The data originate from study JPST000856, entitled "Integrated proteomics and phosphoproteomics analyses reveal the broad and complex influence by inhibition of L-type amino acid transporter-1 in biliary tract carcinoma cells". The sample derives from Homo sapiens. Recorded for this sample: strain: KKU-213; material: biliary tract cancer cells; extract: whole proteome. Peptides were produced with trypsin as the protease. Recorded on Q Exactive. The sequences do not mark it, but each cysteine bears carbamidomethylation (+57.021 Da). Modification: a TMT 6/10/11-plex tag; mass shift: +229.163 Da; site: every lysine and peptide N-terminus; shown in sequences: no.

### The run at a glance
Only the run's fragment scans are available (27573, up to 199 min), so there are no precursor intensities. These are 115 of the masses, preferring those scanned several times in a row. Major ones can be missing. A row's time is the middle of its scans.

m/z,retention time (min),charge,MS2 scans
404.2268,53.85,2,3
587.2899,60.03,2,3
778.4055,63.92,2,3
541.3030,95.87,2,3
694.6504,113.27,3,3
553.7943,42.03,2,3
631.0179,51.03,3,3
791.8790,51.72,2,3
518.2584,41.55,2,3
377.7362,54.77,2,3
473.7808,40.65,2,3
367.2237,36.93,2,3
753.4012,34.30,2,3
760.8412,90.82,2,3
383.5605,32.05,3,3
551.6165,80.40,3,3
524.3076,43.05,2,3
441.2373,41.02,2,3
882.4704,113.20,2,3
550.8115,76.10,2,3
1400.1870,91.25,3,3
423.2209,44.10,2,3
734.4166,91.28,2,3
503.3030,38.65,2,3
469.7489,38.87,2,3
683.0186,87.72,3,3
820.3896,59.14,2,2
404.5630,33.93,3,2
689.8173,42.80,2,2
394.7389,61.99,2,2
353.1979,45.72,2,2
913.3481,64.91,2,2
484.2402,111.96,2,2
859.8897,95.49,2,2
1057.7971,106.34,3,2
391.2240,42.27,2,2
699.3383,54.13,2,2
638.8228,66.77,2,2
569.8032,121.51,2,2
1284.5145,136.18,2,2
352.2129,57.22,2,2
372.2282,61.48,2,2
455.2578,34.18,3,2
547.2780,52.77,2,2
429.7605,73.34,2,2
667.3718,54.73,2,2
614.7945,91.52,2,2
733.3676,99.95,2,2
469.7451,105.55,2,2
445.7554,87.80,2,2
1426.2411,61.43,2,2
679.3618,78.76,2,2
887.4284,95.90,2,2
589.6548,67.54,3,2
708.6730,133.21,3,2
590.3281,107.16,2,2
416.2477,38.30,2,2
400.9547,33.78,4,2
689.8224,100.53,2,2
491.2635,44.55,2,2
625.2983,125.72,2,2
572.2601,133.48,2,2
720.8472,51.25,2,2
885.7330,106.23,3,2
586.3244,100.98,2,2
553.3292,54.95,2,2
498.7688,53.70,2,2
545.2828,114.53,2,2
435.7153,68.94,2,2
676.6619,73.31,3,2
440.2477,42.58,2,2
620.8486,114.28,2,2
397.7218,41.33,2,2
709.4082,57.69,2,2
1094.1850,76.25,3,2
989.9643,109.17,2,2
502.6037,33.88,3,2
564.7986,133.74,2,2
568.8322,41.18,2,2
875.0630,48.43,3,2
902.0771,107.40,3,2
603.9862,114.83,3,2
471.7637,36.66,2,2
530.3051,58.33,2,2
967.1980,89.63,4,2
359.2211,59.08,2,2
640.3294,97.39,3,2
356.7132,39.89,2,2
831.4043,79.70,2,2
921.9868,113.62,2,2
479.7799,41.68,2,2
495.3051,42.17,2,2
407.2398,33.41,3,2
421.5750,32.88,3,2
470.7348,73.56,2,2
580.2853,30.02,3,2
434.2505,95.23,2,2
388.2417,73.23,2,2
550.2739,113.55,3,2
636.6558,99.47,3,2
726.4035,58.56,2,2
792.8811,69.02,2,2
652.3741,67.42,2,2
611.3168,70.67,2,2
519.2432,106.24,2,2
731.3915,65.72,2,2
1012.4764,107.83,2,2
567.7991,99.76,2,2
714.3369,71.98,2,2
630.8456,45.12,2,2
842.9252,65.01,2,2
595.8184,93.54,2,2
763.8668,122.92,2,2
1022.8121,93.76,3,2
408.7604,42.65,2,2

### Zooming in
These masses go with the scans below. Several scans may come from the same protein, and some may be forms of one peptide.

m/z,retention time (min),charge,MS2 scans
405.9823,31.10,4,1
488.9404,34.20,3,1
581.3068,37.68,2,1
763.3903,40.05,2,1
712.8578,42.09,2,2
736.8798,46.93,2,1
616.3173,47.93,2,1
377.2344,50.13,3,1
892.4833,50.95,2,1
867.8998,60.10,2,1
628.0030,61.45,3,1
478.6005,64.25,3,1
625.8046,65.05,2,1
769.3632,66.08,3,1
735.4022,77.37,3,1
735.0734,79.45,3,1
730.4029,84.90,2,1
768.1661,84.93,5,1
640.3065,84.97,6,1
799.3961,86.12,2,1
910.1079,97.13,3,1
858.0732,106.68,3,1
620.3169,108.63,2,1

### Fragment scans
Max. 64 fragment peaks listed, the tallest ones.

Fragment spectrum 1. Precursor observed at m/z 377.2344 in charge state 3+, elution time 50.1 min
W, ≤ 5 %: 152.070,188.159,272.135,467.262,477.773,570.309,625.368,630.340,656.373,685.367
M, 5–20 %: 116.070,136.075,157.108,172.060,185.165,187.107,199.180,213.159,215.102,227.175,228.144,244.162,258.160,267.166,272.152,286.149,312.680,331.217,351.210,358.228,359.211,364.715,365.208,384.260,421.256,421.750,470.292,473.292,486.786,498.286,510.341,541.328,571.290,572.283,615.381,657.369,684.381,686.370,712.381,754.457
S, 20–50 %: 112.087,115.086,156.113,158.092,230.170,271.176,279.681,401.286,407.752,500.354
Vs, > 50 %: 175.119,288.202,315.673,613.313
Assigned peaks: y1 at 175.119, y2 at 288.202, y3 at 401.286, y4 at 500.354, y5 at 615.381, b1 at 359.211, b2(2+) at 258.160, b3 at 630.340, b3(2+) at 315.673, b4(2+) at 365.208, b5(2+) at 421.750, y1-18 at 157.108, y1-17 at 158.092, y2-17 at 271.176, y3-17 at 384.260, y6-17 at 754.457, b2-17 at 498.286, b3-17 at 613.313, b4-17 at 712.381, a1 at 331.217, internal VI-28 at 185.165, internal DV-28 at 187.107, internal IL-28 at 199.180, internal VI at 213.159, internal DV at 215.102, internal IL at 227.175, internal RD at 272.135, immonium R-17 at 112.087, intact tag at 230.170
Proposed peptide: ERDVILR (near certain)

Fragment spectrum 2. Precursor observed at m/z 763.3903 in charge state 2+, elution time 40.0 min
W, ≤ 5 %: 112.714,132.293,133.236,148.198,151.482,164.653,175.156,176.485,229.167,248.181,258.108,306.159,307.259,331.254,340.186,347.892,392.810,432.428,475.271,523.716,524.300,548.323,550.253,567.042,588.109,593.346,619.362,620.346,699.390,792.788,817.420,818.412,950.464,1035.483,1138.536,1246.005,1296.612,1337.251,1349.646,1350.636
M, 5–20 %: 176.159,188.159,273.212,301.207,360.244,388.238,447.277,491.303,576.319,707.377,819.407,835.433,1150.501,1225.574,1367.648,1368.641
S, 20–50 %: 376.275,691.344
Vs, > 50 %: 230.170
Assigned peaks: y1 at 376.275, y2 at 491.303, y3 at 620.346, y4 at 707.377, y5 at 835.433, y6 at 950.464, y8 at 1138.536, y9 at 1225.574, b1 at 301.207, b2 at 388.238, b3 at 475.271, b4 at 576.319, b5 at 691.344, b6 at 819.407, b8 at 1035.483, b9 at 1150.501, y5-18 at 817.420, y5-17 at 818.412, a1 at 273.212, a2 at 360.244, a3 at 447.277, a4 at 548.323, intact tag at 230.170
Proposed peptide: ASSTDQSEDK (near certain)

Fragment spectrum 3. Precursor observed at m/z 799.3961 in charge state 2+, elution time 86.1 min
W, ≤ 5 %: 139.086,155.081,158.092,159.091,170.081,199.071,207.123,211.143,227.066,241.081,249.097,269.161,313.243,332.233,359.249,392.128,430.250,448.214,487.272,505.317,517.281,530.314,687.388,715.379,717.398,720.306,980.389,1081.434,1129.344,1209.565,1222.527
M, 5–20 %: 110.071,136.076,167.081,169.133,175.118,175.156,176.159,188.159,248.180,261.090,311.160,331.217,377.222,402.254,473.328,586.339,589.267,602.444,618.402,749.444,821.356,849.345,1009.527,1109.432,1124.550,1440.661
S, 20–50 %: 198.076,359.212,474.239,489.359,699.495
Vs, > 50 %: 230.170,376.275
Assigned peaks: y1 at 376.275, y2 at 489.359, y3 at 618.402, y4 at 749.444, y6 at 1009.527, y7 at 1124.550, b1 at 359.212, b2 at 474.239, b3 at 589.267, b4 at 720.306, b5 at 849.345, b6 at 980.389, b7 at 1109.432, y1-17 at 359.249, a1 at 331.217, a5 at 821.356, a7 at 1081.434, internal MEM at 392.128, intact tag at 230.170
Proposed peptide: EN[Deamidated]DMEMEIK (near certain)

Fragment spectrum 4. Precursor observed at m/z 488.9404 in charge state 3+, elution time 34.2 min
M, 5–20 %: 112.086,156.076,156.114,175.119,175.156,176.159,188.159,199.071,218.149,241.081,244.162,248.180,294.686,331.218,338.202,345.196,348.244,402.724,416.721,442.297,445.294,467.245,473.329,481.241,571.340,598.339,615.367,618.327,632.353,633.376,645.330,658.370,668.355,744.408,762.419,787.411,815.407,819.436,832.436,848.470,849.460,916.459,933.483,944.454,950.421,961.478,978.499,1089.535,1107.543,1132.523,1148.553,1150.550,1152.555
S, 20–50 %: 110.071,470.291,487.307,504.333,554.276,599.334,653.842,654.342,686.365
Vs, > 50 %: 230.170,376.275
Assigned peaks: y1 at 376.275, y2 at 504.333, y3 at 633.376, y4 at 762.419, y6 at 978.499, b1 at 331.218, b2(2+) at 244.162, b5 at 832.436, b5(2+) at 416.721, b6 at 961.478, b6(2+) at 481.241, b7 at 1089.535, y2-17 at 487.307, y3-18 at 615.367, y4-18 at 744.408, b2-17 at 470.291, b3-17 at 599.334, b4-17 at 686.365, b5-17 at 815.407, b6-17 at 944.454, a6 at 933.483, immonium R-17 at 112.086, intact tag at 230.170
Proposed peptide: TRESEEQK (near certain)

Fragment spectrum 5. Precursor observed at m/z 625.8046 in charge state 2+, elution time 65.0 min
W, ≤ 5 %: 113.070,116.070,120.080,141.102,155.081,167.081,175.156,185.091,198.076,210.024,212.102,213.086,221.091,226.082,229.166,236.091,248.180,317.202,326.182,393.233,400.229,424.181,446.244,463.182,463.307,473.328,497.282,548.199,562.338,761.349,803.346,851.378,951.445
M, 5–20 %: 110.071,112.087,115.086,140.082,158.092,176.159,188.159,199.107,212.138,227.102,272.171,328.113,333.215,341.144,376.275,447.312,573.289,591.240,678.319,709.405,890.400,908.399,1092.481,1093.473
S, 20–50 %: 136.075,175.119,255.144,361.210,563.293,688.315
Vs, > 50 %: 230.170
Assigned peaks: y1 at 175.119, y2 at 272.171, y4 at 400.229, y5 at 563.293, y6 at 678.319, y8 at 890.400, b1 at 361.210, b3 at 573.289, b4 at 688.315, b5 at 851.378, b6 at 908.399, y1-17 at 158.092, y2-17 at 255.144, y3-17 at 326.182, a1 at 333.215, internal PD-28 at 185.091, internal PD at 213.086, internal YG at 221.091, internal PDD at 328.113, internal PDDYG at 548.199, immonium R-17 at 112.087, immonium Y at 136.075, intact tag at 230.170
Proposed peptide: MPDDYGAPR (near certain)

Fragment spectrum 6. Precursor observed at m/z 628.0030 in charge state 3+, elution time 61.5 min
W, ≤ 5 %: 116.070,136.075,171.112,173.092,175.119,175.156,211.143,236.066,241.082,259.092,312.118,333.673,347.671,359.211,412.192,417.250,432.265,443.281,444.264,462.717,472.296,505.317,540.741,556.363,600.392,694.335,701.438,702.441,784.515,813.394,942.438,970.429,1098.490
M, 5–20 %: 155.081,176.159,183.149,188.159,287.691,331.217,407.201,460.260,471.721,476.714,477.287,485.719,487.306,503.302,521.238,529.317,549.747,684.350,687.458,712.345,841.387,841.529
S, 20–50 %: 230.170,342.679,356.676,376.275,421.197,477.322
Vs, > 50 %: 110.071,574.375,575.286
Assigned peaks: y1 at 376.275, y2 at 477.322, y3 at 574.375, y3(2+) at 287.691, y4 at 687.458, y5 at 784.515, y6 at 841.529, b1 at 331.217, b2 at 460.260, b3 at 575.286, b4 at 712.345, b4(2+) at 356.676, b5 at 841.387, b5(2+) at 421.197, b6 at 970.429, b6(2+) at 485.719, b7(2+) at 521.238, b8 at 1098.490, b8(2+) at 549.747, y3-18 at 556.363, b4-18 at 694.335, b4-18(2+) at 347.671, b5-18(2+) at 412.192, b6-18(2+) at 476.714, b8-18(2+) at 540.741, a2 at 432.265, a4 at 684.350, a5 at 813.394, a6 at 942.438, internal GP at 155.081, internal PL-28 at 183.149, internal PL at 211.143, internal EE-18 at 241.082, internal EE at 259.092, immonium H at 110.071, intact tag at 230.170
Proposed peptide: TEDHEEAGPLPTK (near certain)

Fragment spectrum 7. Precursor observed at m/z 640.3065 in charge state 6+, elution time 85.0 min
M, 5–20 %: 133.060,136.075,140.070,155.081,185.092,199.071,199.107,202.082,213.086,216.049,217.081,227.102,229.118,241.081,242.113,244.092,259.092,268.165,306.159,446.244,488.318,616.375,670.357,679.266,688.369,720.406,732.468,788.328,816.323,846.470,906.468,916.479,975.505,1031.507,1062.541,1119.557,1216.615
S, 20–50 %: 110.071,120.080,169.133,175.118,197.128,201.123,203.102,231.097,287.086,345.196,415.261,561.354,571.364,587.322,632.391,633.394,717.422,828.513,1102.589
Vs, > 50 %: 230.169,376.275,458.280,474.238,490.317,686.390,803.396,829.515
Assigned peaks: y1 at 376.275, y2 at 490.317, y4 at 720.406, y6 at 906.468, y8 at 1102.589, b1 at 345.196, b2 at 474.238, b3 at 587.322, b4 at 688.369, b5 at 803.396, b6 at 916.479, b7 at 1031.507, b4-18 at 670.357, a2 at 446.244, internal PVA at 268.165, internal PEGEEH at 679.266, immonium H at 110.071, intact tag at 230.169
Proposed peptide: DELTDLDQSNVTEETPEGEEHHPVADTENK (very likely)

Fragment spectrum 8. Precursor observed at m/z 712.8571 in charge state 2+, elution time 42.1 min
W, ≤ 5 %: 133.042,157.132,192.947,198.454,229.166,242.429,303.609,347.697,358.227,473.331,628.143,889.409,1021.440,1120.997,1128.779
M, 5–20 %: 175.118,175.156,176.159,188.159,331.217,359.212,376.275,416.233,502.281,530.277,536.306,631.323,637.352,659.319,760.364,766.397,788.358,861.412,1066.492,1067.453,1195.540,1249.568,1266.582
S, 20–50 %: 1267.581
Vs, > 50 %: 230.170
Assigned peaks: y1 at 376.275, y2 at 536.306, y3 at 637.352, y4 at 766.397, y7 at 1066.492, b1 at 359.212, b2 at 416.233, b3 at 530.277, b4 at 659.319, b5 at 788.358, b6 at 889.409, a1 at 331.217, a3 at 502.281, a4 at 631.323, a5 at 760.364, a6 at 861.412, immonium C(cam) at 133.042, intact tag at 230.170
Proposed peptide: EGNEETCK (near certain)

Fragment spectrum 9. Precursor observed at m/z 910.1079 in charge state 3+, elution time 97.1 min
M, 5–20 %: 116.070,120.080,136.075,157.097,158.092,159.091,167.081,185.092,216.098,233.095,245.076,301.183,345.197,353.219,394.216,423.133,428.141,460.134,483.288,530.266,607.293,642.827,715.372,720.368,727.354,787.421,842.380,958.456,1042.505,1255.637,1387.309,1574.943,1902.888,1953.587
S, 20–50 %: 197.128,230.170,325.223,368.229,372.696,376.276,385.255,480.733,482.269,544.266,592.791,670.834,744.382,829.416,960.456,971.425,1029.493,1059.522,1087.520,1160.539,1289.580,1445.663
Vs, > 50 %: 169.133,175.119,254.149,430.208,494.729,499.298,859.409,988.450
Assigned peaks: y1 at 175.119, y3 at 385.255, y4 at 499.298, y6 at 715.372, y7 at 829.416, y8 at 958.456, y9 at 1029.493, y10 at 1160.539, y11 at 1289.580, y13 at 1445.663, b4 at 744.382, b4(2+) at 372.696, b5 at 859.409, b5(2+) at 430.208, b6 at 988.450, b6(2+) at 494.729, b7 at 1087.520, b7(2+) at 544.266, b8(2+) at 592.791, b10(2+) at 670.834, b11(2+) at 720.368, y1-17 at 158.092, y3-17 at 368.229, y4-17 at 482.269, b2-17 at 483.288, b4-17 at 727.354, b5-17 at 842.380, b6-17 at 971.425, a6 at 960.456, a7 at 1059.522, internal VG at 157.097, internal VP-28 at 169.133, internal VP at 197.128, internal NT at 216.098, internal ED at 245.076, internal PVG at 254.149, internal VPVG at 353.219, intact tag at 230.170
Proposed peptide: RNEDDEVPVGVEMAENTDNPLR (near certain)

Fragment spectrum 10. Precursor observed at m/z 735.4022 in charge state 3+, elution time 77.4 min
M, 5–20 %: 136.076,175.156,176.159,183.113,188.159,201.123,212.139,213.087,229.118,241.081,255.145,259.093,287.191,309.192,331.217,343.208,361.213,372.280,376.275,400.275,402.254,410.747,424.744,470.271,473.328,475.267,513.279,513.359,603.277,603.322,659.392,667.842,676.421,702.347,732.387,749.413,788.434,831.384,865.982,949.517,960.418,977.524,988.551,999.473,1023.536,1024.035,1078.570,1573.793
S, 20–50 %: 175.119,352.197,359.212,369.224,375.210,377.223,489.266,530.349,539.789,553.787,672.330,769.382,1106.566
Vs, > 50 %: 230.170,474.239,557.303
Assigned peaks: y1 at 376.275, y2 at 473.328, y3 at 530.349, y4 at 659.392, y5 at 788.434, y11(2+) at 865.982, b1 at 359.212, b2 at 474.239, b3 at 603.277, b4 at 702.347, b5 at 831.384, a1 at 331.217, intact tag at 230.170
Proposed peptide: EN[Deamidated]EVEEVKEEGPK (near certain)

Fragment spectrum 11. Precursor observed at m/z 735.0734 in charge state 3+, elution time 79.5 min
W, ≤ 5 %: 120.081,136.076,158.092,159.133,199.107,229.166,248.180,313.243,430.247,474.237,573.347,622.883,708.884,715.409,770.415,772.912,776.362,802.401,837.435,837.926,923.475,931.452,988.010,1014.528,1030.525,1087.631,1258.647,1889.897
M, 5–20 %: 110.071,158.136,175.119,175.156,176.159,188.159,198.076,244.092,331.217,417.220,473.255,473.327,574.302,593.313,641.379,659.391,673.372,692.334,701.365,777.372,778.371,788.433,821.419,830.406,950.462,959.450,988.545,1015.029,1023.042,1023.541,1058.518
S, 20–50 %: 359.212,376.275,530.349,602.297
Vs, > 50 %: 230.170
Compared with scan 10, the neutral mass is about 0.99 Da lighter. The peaks in common include that scan's b1, y1, y2, y3, y4 and y5. Shifted by that mass: scan 10's b2 to 473.255, b3 to 602.297, b4 to 701.365, b5 to 830.406.
Assigned peaks: y1 at 376.275, y2 at 473.327, y3 at 530.349, y4 at 659.391, y5 at 788.433, y6(2+) at 573.347, y7(2+) at 622.883, b1 at 359.212, b2 at 473.255, b3 at 602.297, b4 at 701.365, b5 at 830.406, b6 at 959.450, b7 at 1058.518, b9(2+) at 772.912, b10(2+) at 837.435, y4-18 at 641.379, a1 at 331.217, a3 at 574.302, a4 at 673.372, a6 at 931.452, a7 at 1030.525, internal NE at 244.092, intact tag at 230.170
Proposed peptide: ENEVEEVKEEGPK (near certain)

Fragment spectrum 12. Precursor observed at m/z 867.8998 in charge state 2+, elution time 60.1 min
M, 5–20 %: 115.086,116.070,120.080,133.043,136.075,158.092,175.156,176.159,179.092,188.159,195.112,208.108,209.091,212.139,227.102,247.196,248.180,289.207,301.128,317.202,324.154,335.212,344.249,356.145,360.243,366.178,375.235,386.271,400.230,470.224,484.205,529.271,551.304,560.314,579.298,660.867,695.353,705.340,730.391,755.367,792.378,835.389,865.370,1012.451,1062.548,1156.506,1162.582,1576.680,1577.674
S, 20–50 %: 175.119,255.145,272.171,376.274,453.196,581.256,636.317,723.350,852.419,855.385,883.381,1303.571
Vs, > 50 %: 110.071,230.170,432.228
Assigned peaks: y1 at 175.119, y2 at 272.171, y3 at 400.230, y4 at 529.271, y6 at 755.367, y7 at 852.419, y8 at 1012.451, y10 at 1156.506, y11 at 1303.571, b1 at 317.202, b2 at 432.228, b3 at 579.298, b4 at 636.317, b5 at 723.350, b6 at 883.381, y1-17 at 158.092, y2-17 at 255.145, y7-17 at 835.389, b5-18 at 705.340, b6-18 at 865.370, a1 at 289.207, a3 at 551.304, a5 at 695.353, a6 at 855.385, internal PP at 195.112, internal PE-18 at 209.091, internal PE at 227.102, internal PPE at 324.154, internal PEE at 356.145, internal PPEE at 453.196, internal PEEQ at 484.205, internal PPEEQ at 581.256, immonium F at 120.080, immonium C(cam) at 133.043, intact tag at 230.170
Proposed peptide: SDFGSCPPEEQPR (near certain)

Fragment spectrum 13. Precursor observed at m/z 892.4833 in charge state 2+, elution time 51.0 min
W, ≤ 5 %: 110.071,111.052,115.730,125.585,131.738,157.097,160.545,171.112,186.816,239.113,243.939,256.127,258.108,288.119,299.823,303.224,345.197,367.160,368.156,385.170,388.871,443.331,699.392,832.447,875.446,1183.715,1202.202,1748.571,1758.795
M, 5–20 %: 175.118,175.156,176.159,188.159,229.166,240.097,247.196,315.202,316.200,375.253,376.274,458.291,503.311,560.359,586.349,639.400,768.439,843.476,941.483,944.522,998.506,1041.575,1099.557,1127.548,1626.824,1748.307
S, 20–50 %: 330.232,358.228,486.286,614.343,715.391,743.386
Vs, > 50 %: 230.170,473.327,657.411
Assigned peaks: y1 at 376.274, y2 at 473.327, y3 at 560.359, y4 at 657.411, y6 at 843.476, y7 at 944.522, y8 at 1041.575, b1 at 358.228, b2 at 486.286, b3 at 614.343, b4 at 743.386, b6 at 941.483, b7 at 998.506, b8 at 1127.548, y4-18 at 639.400, y5-18 at 768.439, a1 at 330.232, a2 at 458.291, a3 at 586.349, a4 at 715.391, a8 at 1099.557, internal QE-18 at 240.097, internal PTG at 256.127, internal QE at 258.108, internal TGE at 288.119, internal EPTG at 385.170, intact tag at 230.170
Proposed peptide: QQQEPTGEPSPK (near certain)

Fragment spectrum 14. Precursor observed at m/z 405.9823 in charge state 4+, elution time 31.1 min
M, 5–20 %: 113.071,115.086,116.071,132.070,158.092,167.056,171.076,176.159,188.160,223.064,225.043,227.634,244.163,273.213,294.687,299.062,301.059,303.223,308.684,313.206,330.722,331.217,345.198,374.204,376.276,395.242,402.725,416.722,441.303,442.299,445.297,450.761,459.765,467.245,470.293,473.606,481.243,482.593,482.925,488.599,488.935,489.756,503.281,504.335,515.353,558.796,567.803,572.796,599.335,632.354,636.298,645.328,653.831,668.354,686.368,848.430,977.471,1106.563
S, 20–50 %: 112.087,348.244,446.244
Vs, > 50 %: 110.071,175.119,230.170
Relative to scan 4, this peptide measures about 156.10 Da heavier. Shared peaks include scan 4's b1, b2(2+), b5(2+) and b6(2+).
Assigned peaks: y1 at 175.119, y3(2+) at 330.722, y4(2+) at 395.242, y5(2+) at 459.765, y6(2+) at 503.281, y7(2+) at 567.803, b1 at 331.217, b2(2+) at 244.163, b3(2+) at 308.684, b5(2+) at 416.722, b6(2+) at 481.243, y1-17 at 158.092, y2-17 at 515.353, y5-18(2+) at 450.761, y7-18(2+) at 558.796, b2-17 at 470.293, b3-17 at 599.335, b4-17 at 686.368, a1 at 303.223, immonium R-17 at 112.087, intact tag at 230.170
Proposed peptide: TRESEEQKR (near certain)

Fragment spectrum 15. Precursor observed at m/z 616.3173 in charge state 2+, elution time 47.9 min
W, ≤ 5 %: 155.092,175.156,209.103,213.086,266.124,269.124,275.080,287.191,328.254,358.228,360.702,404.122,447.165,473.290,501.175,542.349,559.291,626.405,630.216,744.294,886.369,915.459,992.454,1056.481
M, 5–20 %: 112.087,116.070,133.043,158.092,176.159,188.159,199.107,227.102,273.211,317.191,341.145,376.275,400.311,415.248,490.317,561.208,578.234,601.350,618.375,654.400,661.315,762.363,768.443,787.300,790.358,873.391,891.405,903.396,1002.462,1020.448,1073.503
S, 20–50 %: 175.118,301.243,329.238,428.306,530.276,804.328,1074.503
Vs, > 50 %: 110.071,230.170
Assigned peaks: y1 at 175.118, y4 at 578.234, y6 at 804.328, y7 at 903.396, b1 at 329.238, b2 at 428.306, b4 at 654.400, b5 at 768.443, y1-17 at 158.092, y3-17 at 447.165, y4-17 at 561.208, y6-17 at 787.300, y7-17 at 886.369, a1 at 301.243, a2 at 400.311, a4 at 626.405, internal PEN at 341.145, internal ENC at 404.122, internal PENC at 501.175, internal PENCE at 630.216, immonium R-17 at 112.087, immonium C(cam) at 133.043, intact tag at 230.170
Proposed peptide: VVPENCER (near certain)
Probable second peptide in the scan: GQDMETEAHQNK [z=3] - y1 at 376.275, b2 at 415.248, y2 at 490.317, b3 at 530.276, y3 at 618.375, b4 at 661.315, b5 at 790.358, b6 at 891.405, b7 at 1020.448

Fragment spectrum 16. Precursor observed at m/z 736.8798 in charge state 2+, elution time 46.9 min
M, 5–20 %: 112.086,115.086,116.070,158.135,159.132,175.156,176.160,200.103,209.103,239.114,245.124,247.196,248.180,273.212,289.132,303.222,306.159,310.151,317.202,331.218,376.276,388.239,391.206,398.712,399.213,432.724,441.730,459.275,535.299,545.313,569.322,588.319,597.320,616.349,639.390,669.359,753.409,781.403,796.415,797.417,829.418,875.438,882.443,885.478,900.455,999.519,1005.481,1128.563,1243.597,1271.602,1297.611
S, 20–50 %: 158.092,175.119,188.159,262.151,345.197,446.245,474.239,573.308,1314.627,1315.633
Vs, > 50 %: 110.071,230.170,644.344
Assigned peaks: y1 at 175.119, y2 at 262.151, y7 at 829.418, y8 at 900.455, y9 at 999.519, y10 at 1128.563, b1 at 345.197, b2 at 474.239, b3 at 573.308, b4 at 644.344, b5 at 781.403, b5(2+) at 391.206, b6 at 882.443, b6(2+) at 441.730, y1-17 at 158.092, y2-17 at 245.124, b6-18(2+) at 432.724, a1 at 317.202, a2 at 446.245, a3 at 545.313, a4 at 616.349, a5 at 753.409, internal AH at 209.103, internal HT at 239.114, internal AHT at 310.151, immonium H at 110.071, immonium R-17 at 112.086, intact tag at 230.170
Proposed peptide: DEVAHTVTESR (near certain)

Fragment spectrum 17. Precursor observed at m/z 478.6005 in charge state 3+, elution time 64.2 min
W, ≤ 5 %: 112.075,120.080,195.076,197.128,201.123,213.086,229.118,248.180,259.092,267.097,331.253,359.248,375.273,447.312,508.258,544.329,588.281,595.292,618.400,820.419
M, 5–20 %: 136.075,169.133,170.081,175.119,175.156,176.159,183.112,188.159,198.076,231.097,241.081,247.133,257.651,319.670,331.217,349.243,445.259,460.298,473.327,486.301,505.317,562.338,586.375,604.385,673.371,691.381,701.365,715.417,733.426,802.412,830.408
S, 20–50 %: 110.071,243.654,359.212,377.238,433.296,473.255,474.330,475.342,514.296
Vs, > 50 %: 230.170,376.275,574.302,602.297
Compared with scan 11, this peptide measures about 769.42 Da lighter. The peaks in common include scan 11's b1, b2, b3, b4, b5 and y1.
Assigned peaks: y1 at 376.275, y2 at 475.342, y3 at 604.385, y4 at 733.426, b1 at 359.212, b2 at 473.255, b3 at 602.297, b4 at 701.365, b5 at 830.408, y1-17 at 359.248, y3-18 at 586.375, y4-18 at 715.417, a1 at 331.217, a2 at 445.259, a3 at 574.302, a4 at 673.371, a5 at 802.412, internal EV-28 at 201.123, internal EV at 229.118, internal EE-28 at 231.097, internal EE-18 at 241.081, internal EE at 259.092, intact tag at 230.170
Proposed peptide: ENEVEEVK (near certain)

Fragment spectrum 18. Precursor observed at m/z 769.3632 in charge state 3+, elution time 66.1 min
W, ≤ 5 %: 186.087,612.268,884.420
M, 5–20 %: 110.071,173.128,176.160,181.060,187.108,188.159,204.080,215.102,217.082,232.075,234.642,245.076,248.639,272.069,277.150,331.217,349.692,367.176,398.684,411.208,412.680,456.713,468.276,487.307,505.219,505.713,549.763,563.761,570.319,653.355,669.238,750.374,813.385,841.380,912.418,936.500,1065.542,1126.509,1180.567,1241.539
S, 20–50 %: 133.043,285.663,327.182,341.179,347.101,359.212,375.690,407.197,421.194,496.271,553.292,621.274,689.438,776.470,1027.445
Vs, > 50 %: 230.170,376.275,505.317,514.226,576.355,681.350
Assigned peaks: y1 at 376.275, y2 at 505.317, y3 at 576.355, y4 at 689.438, y5 at 776.470, y6 at 936.500, y7 at 1065.542, y8 at 1180.567, b1 at 359.212, b2 at 496.271, b2(2+) at 248.639, b3 at 553.292, b3(2+) at 277.150, b4 at 681.350, b4(2+) at 341.179, b5 at 841.380, b5(2+) at 421.194, b6 at 912.418, b6(2+) at 456.713, b7 at 1027.445, b7(2+) at 514.226, b8 at 1126.509, b8(2+) at 563.761, b9 at 1241.539, b9(2+) at 621.274, y2-18 at 487.307, b5-17(2+) at 412.680, b7-18(2+) at 505.219, b7-17(2+) at 505.713, b9-18(2+) at 612.268, a1 at 331.217, a2 at 468.276, a4 at 653.355, a5 at 813.385, a6 at 884.420, internal GQ at 186.087, internal DV-28 at 187.108, internal CA-28 at 204.080, internal DV at 215.102, internal DE-28 at 217.082, internal CA at 232.075, internal DE at 245.076, internal CAD at 347.101, immonium H at 110.071, immonium C(cam) at 133.043, intact tag at 230.170
Proposed peptide: EHGQCADVDECSLAEK (near certain)

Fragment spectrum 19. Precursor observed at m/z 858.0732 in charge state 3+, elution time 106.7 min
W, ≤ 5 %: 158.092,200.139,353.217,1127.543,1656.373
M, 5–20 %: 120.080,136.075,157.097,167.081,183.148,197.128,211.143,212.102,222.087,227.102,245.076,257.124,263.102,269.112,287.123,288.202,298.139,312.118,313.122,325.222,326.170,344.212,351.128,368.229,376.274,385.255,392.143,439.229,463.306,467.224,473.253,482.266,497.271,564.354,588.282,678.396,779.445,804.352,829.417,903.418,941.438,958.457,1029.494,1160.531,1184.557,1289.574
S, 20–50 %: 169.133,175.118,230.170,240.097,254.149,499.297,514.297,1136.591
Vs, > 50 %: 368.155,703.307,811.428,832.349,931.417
Relative to scan 9, this peptide measures about 156.10 Da lighter. Shared peaks include that scan's y1, y3, y4, y7, y8, y9, y10 and y11. Shifted by that mass: that scan's b4 to 588.282 (b3 here), b5 to 703.307 (b4 here), b6 to 832.349 (b5 here), b7 to 931.417 (b6 here).
Assigned peaks: y1 at 175.118, y2 at 288.202, y3 at 385.255, y4 at 499.297, y7 at 829.417, y8 at 958.457, y9 at 1029.494, y10 at 1160.531, y11 at 1289.574, b1 at 344.212, b2 at 473.253, b3 at 588.282, b4 at 703.307, b5 at 832.349, b6 at 931.417, b8 at 1127.543, b9 at 1184.557, y1-17 at 158.092, y3-17 at 368.229, y4-17 at 482.266, a5 at 804.352, a6 at 903.418, internal PVG at 254.149, internal EVP at 326.170, internal VPVG at 353.217, intact tag at 230.170
Proposed peptide: NEDDEVPVGVEMAENTDNPLR (near certain)

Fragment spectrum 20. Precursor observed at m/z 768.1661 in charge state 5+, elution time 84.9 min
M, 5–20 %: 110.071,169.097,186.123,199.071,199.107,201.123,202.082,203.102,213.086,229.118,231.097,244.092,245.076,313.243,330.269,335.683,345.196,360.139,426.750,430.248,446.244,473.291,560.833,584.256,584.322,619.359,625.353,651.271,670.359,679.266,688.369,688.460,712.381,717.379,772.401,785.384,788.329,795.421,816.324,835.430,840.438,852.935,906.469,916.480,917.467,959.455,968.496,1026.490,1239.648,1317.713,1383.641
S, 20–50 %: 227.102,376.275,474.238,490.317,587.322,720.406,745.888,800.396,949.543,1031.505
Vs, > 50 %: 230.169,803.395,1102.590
The same neutral mass as scan 7, in a different charge state and at about the same time. Recurring here: scan 7's b5, b6, b7, y1, y2, y4, y6 and y8.
Assigned peaks: y1 at 376.275, y2 at 490.317, y3 at 619.359, y4 at 720.406, y5 at 835.430, y6 at 906.469, y8 at 1102.590, y9 at 1239.648, y15(2+) at 959.455, b1 at 345.196, b2 at 474.238, b3 at 587.322, b4 at 688.369, b5 at 803.395, b6 at 916.480, b7 at 1031.505, y2-17 at 473.291, b4-18 at 670.359, b5-18 at 785.384, a2 at 446.244, internal TP at 199.107, internal VT at 201.123, internal SN at 202.082, internal TE-28 at 203.102, internal TE-18 at 213.086, internal PE at 227.102, internal DL at 229.118, internal TE at 231.097, internal DQ at 244.092, internal TEE at 360.139, internal PEGEEH at 679.266, immonium H at 110.071, intact tag at 230.169
Proposed peptide: DELTDLDQSNVTEETPEGEEHHPVADTENK (near certain)

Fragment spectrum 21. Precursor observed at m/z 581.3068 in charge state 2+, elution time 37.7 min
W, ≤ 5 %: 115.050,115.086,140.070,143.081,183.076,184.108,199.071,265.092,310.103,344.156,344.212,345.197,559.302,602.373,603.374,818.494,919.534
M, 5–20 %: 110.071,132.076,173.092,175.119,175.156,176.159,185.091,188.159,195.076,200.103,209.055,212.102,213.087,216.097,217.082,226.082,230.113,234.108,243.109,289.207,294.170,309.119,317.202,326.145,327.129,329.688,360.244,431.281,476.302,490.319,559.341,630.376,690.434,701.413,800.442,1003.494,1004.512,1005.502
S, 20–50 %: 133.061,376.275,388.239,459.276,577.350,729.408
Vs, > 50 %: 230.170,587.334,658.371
Assigned peaks: y1 at 133.061, y2 at 234.108, b1 at 317.202, b2 at 388.239, b3 at 459.276, b4 at 587.334, b5 at 658.371, b6 at 729.408, b7 at 800.442, y1-18 at 115.050, y2-18 at 216.097, y2-17 at 217.082, y3-18 at 344.156, a1 at 289.207, a2 at 360.244, a3 at 431.281, a4 at 559.341, a5 at 630.376, a6 at 701.413, internal AA-28 at 115.086, internal AA at 143.081, internal AQ at 200.103, internal QT-18 at 212.102, internal QT at 230.113, intact tag at 230.170
Proposed peptide: SAAQAAAQTN (near certain)

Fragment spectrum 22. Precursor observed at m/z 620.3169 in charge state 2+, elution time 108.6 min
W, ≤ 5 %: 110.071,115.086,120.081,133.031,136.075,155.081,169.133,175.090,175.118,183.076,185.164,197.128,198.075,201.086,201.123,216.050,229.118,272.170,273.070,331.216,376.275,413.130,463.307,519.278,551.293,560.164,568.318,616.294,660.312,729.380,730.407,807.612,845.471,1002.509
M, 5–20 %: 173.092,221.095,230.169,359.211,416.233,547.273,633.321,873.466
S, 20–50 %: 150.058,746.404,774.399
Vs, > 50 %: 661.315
Assigned peaks: -
Proposed peptide: unknown

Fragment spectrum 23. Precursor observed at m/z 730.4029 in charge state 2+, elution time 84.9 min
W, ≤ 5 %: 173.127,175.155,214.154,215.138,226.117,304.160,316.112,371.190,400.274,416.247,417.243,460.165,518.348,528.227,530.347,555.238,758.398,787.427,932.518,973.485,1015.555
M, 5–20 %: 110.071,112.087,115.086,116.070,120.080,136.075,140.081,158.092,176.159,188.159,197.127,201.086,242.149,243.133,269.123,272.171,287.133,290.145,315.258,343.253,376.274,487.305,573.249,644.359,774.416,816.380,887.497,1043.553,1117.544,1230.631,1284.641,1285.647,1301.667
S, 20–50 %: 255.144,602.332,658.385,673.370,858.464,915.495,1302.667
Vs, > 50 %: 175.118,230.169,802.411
Assigned peaks: y1 at 175.118, y2 at 304.160, y3 at 417.243, y5 at 658.385, y6 at 787.427, y7 at 858.464, y8 at 973.485, y10 at 1117.544, b1 at 343.253, b2 at 400.274, b3 at 487.305, b4 at 602.332, b5 at 673.370, b6 at 802.411, b7 at 915.495, b8 at 1043.553, y1-17 at 158.092, y2-17 at 287.133, a1 at 315.258, a6 at 774.416, a7 at 887.497, a8 at 1015.555, internal AE at 201.086, internal LQ-28 at 214.154, internal EL-28 at 215.138, internal LQ at 242.149, internal EL at 243.133, internal DAE at 316.112, internal ELQ at 371.190, immonium R-17 at 112.087, intact tag at 230.169
Proposed peptide: LGSDAELQIER (near certain)

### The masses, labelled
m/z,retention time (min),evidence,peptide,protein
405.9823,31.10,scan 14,TRESEEQKR,GLUD1
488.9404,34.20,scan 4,TRESEEQK,GLUD1
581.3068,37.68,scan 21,SAAQAAAQTN,SERBP1
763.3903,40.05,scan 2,ASSTDQSEDK,KCTD12
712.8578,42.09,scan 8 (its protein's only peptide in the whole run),EGNEETCK,SDR16C5 (rests on one peptide)
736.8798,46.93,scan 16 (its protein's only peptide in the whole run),DEVAHTVTESR,AKT2 (rests on one peptide)
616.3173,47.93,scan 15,VVPENCER,FKBP9
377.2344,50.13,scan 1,ERDVILR,UQCRC1
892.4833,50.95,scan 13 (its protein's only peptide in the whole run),QQQEPTGEPSPK,HMGA2 (rests on one peptide)
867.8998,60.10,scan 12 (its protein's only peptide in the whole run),SDFGSCPPEEQPR,OVCA2 (rests on one peptide)
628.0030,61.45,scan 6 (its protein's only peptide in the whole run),TEDHEEAGPLPTK,TMEM59 (rests on one peptide)
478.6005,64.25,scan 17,ENEVEEVK,SERBP1
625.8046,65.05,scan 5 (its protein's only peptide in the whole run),MPDDYGAPR,FCF1 (rests on one peptide)
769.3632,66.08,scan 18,EHGQCADVDECSLAEK,CRELD2
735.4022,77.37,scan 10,EN[Deamidated]EVEEVKEEGPK,SERBP1
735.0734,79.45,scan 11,ENEVEEVKEEGPK,SERBP1
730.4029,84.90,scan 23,LGSDAELQIER,FKBP9
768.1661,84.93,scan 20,DELTDLDQSNVTEETPEGEEHHPVADTENK,a variant or close relative of SERBP1
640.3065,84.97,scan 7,DELTDLDQSNVTEETPEGEEHHPVADTENK,a variant or close relative of SERBP1
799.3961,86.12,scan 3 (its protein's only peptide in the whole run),EN[Deamidated]DMEMEIK,ESF1 (rests on one peptide)
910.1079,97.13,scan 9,RNEDDEVPVGVEMAENTDNPLR,ZMYM4
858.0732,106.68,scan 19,NEDDEVPVGVEMAENTDNPLR,ZMYM4
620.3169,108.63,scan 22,unknown,-

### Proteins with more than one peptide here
- Scans 4 and 14: 2 peptides of Glutamate dehydrogenase 1, mitochondrial (GLUD1, P00367). These scans cover residues 91-99 of its 558 residues.
- Scans 7, 10, 11, 17, 20 and 21: 4 peptides of SERPINE1 mRNA-binding protein 1 (SERBP1, Q8NC51) or of its close relatives.
- Scans 9 and 19: 2 peptides of Zinc finger MYM-type protein 4 (ZMYM4, Q5VZL5). These scans cover residues 1446-1467 of its 1548 residues.
- Scans 15 and 23: 2 peptides of Peptidyl-prolyl cis-trans isomerase FKBP9 (FKBP9, O95302). These scans cover residues 30-40 and 266-273 of its 570 residues.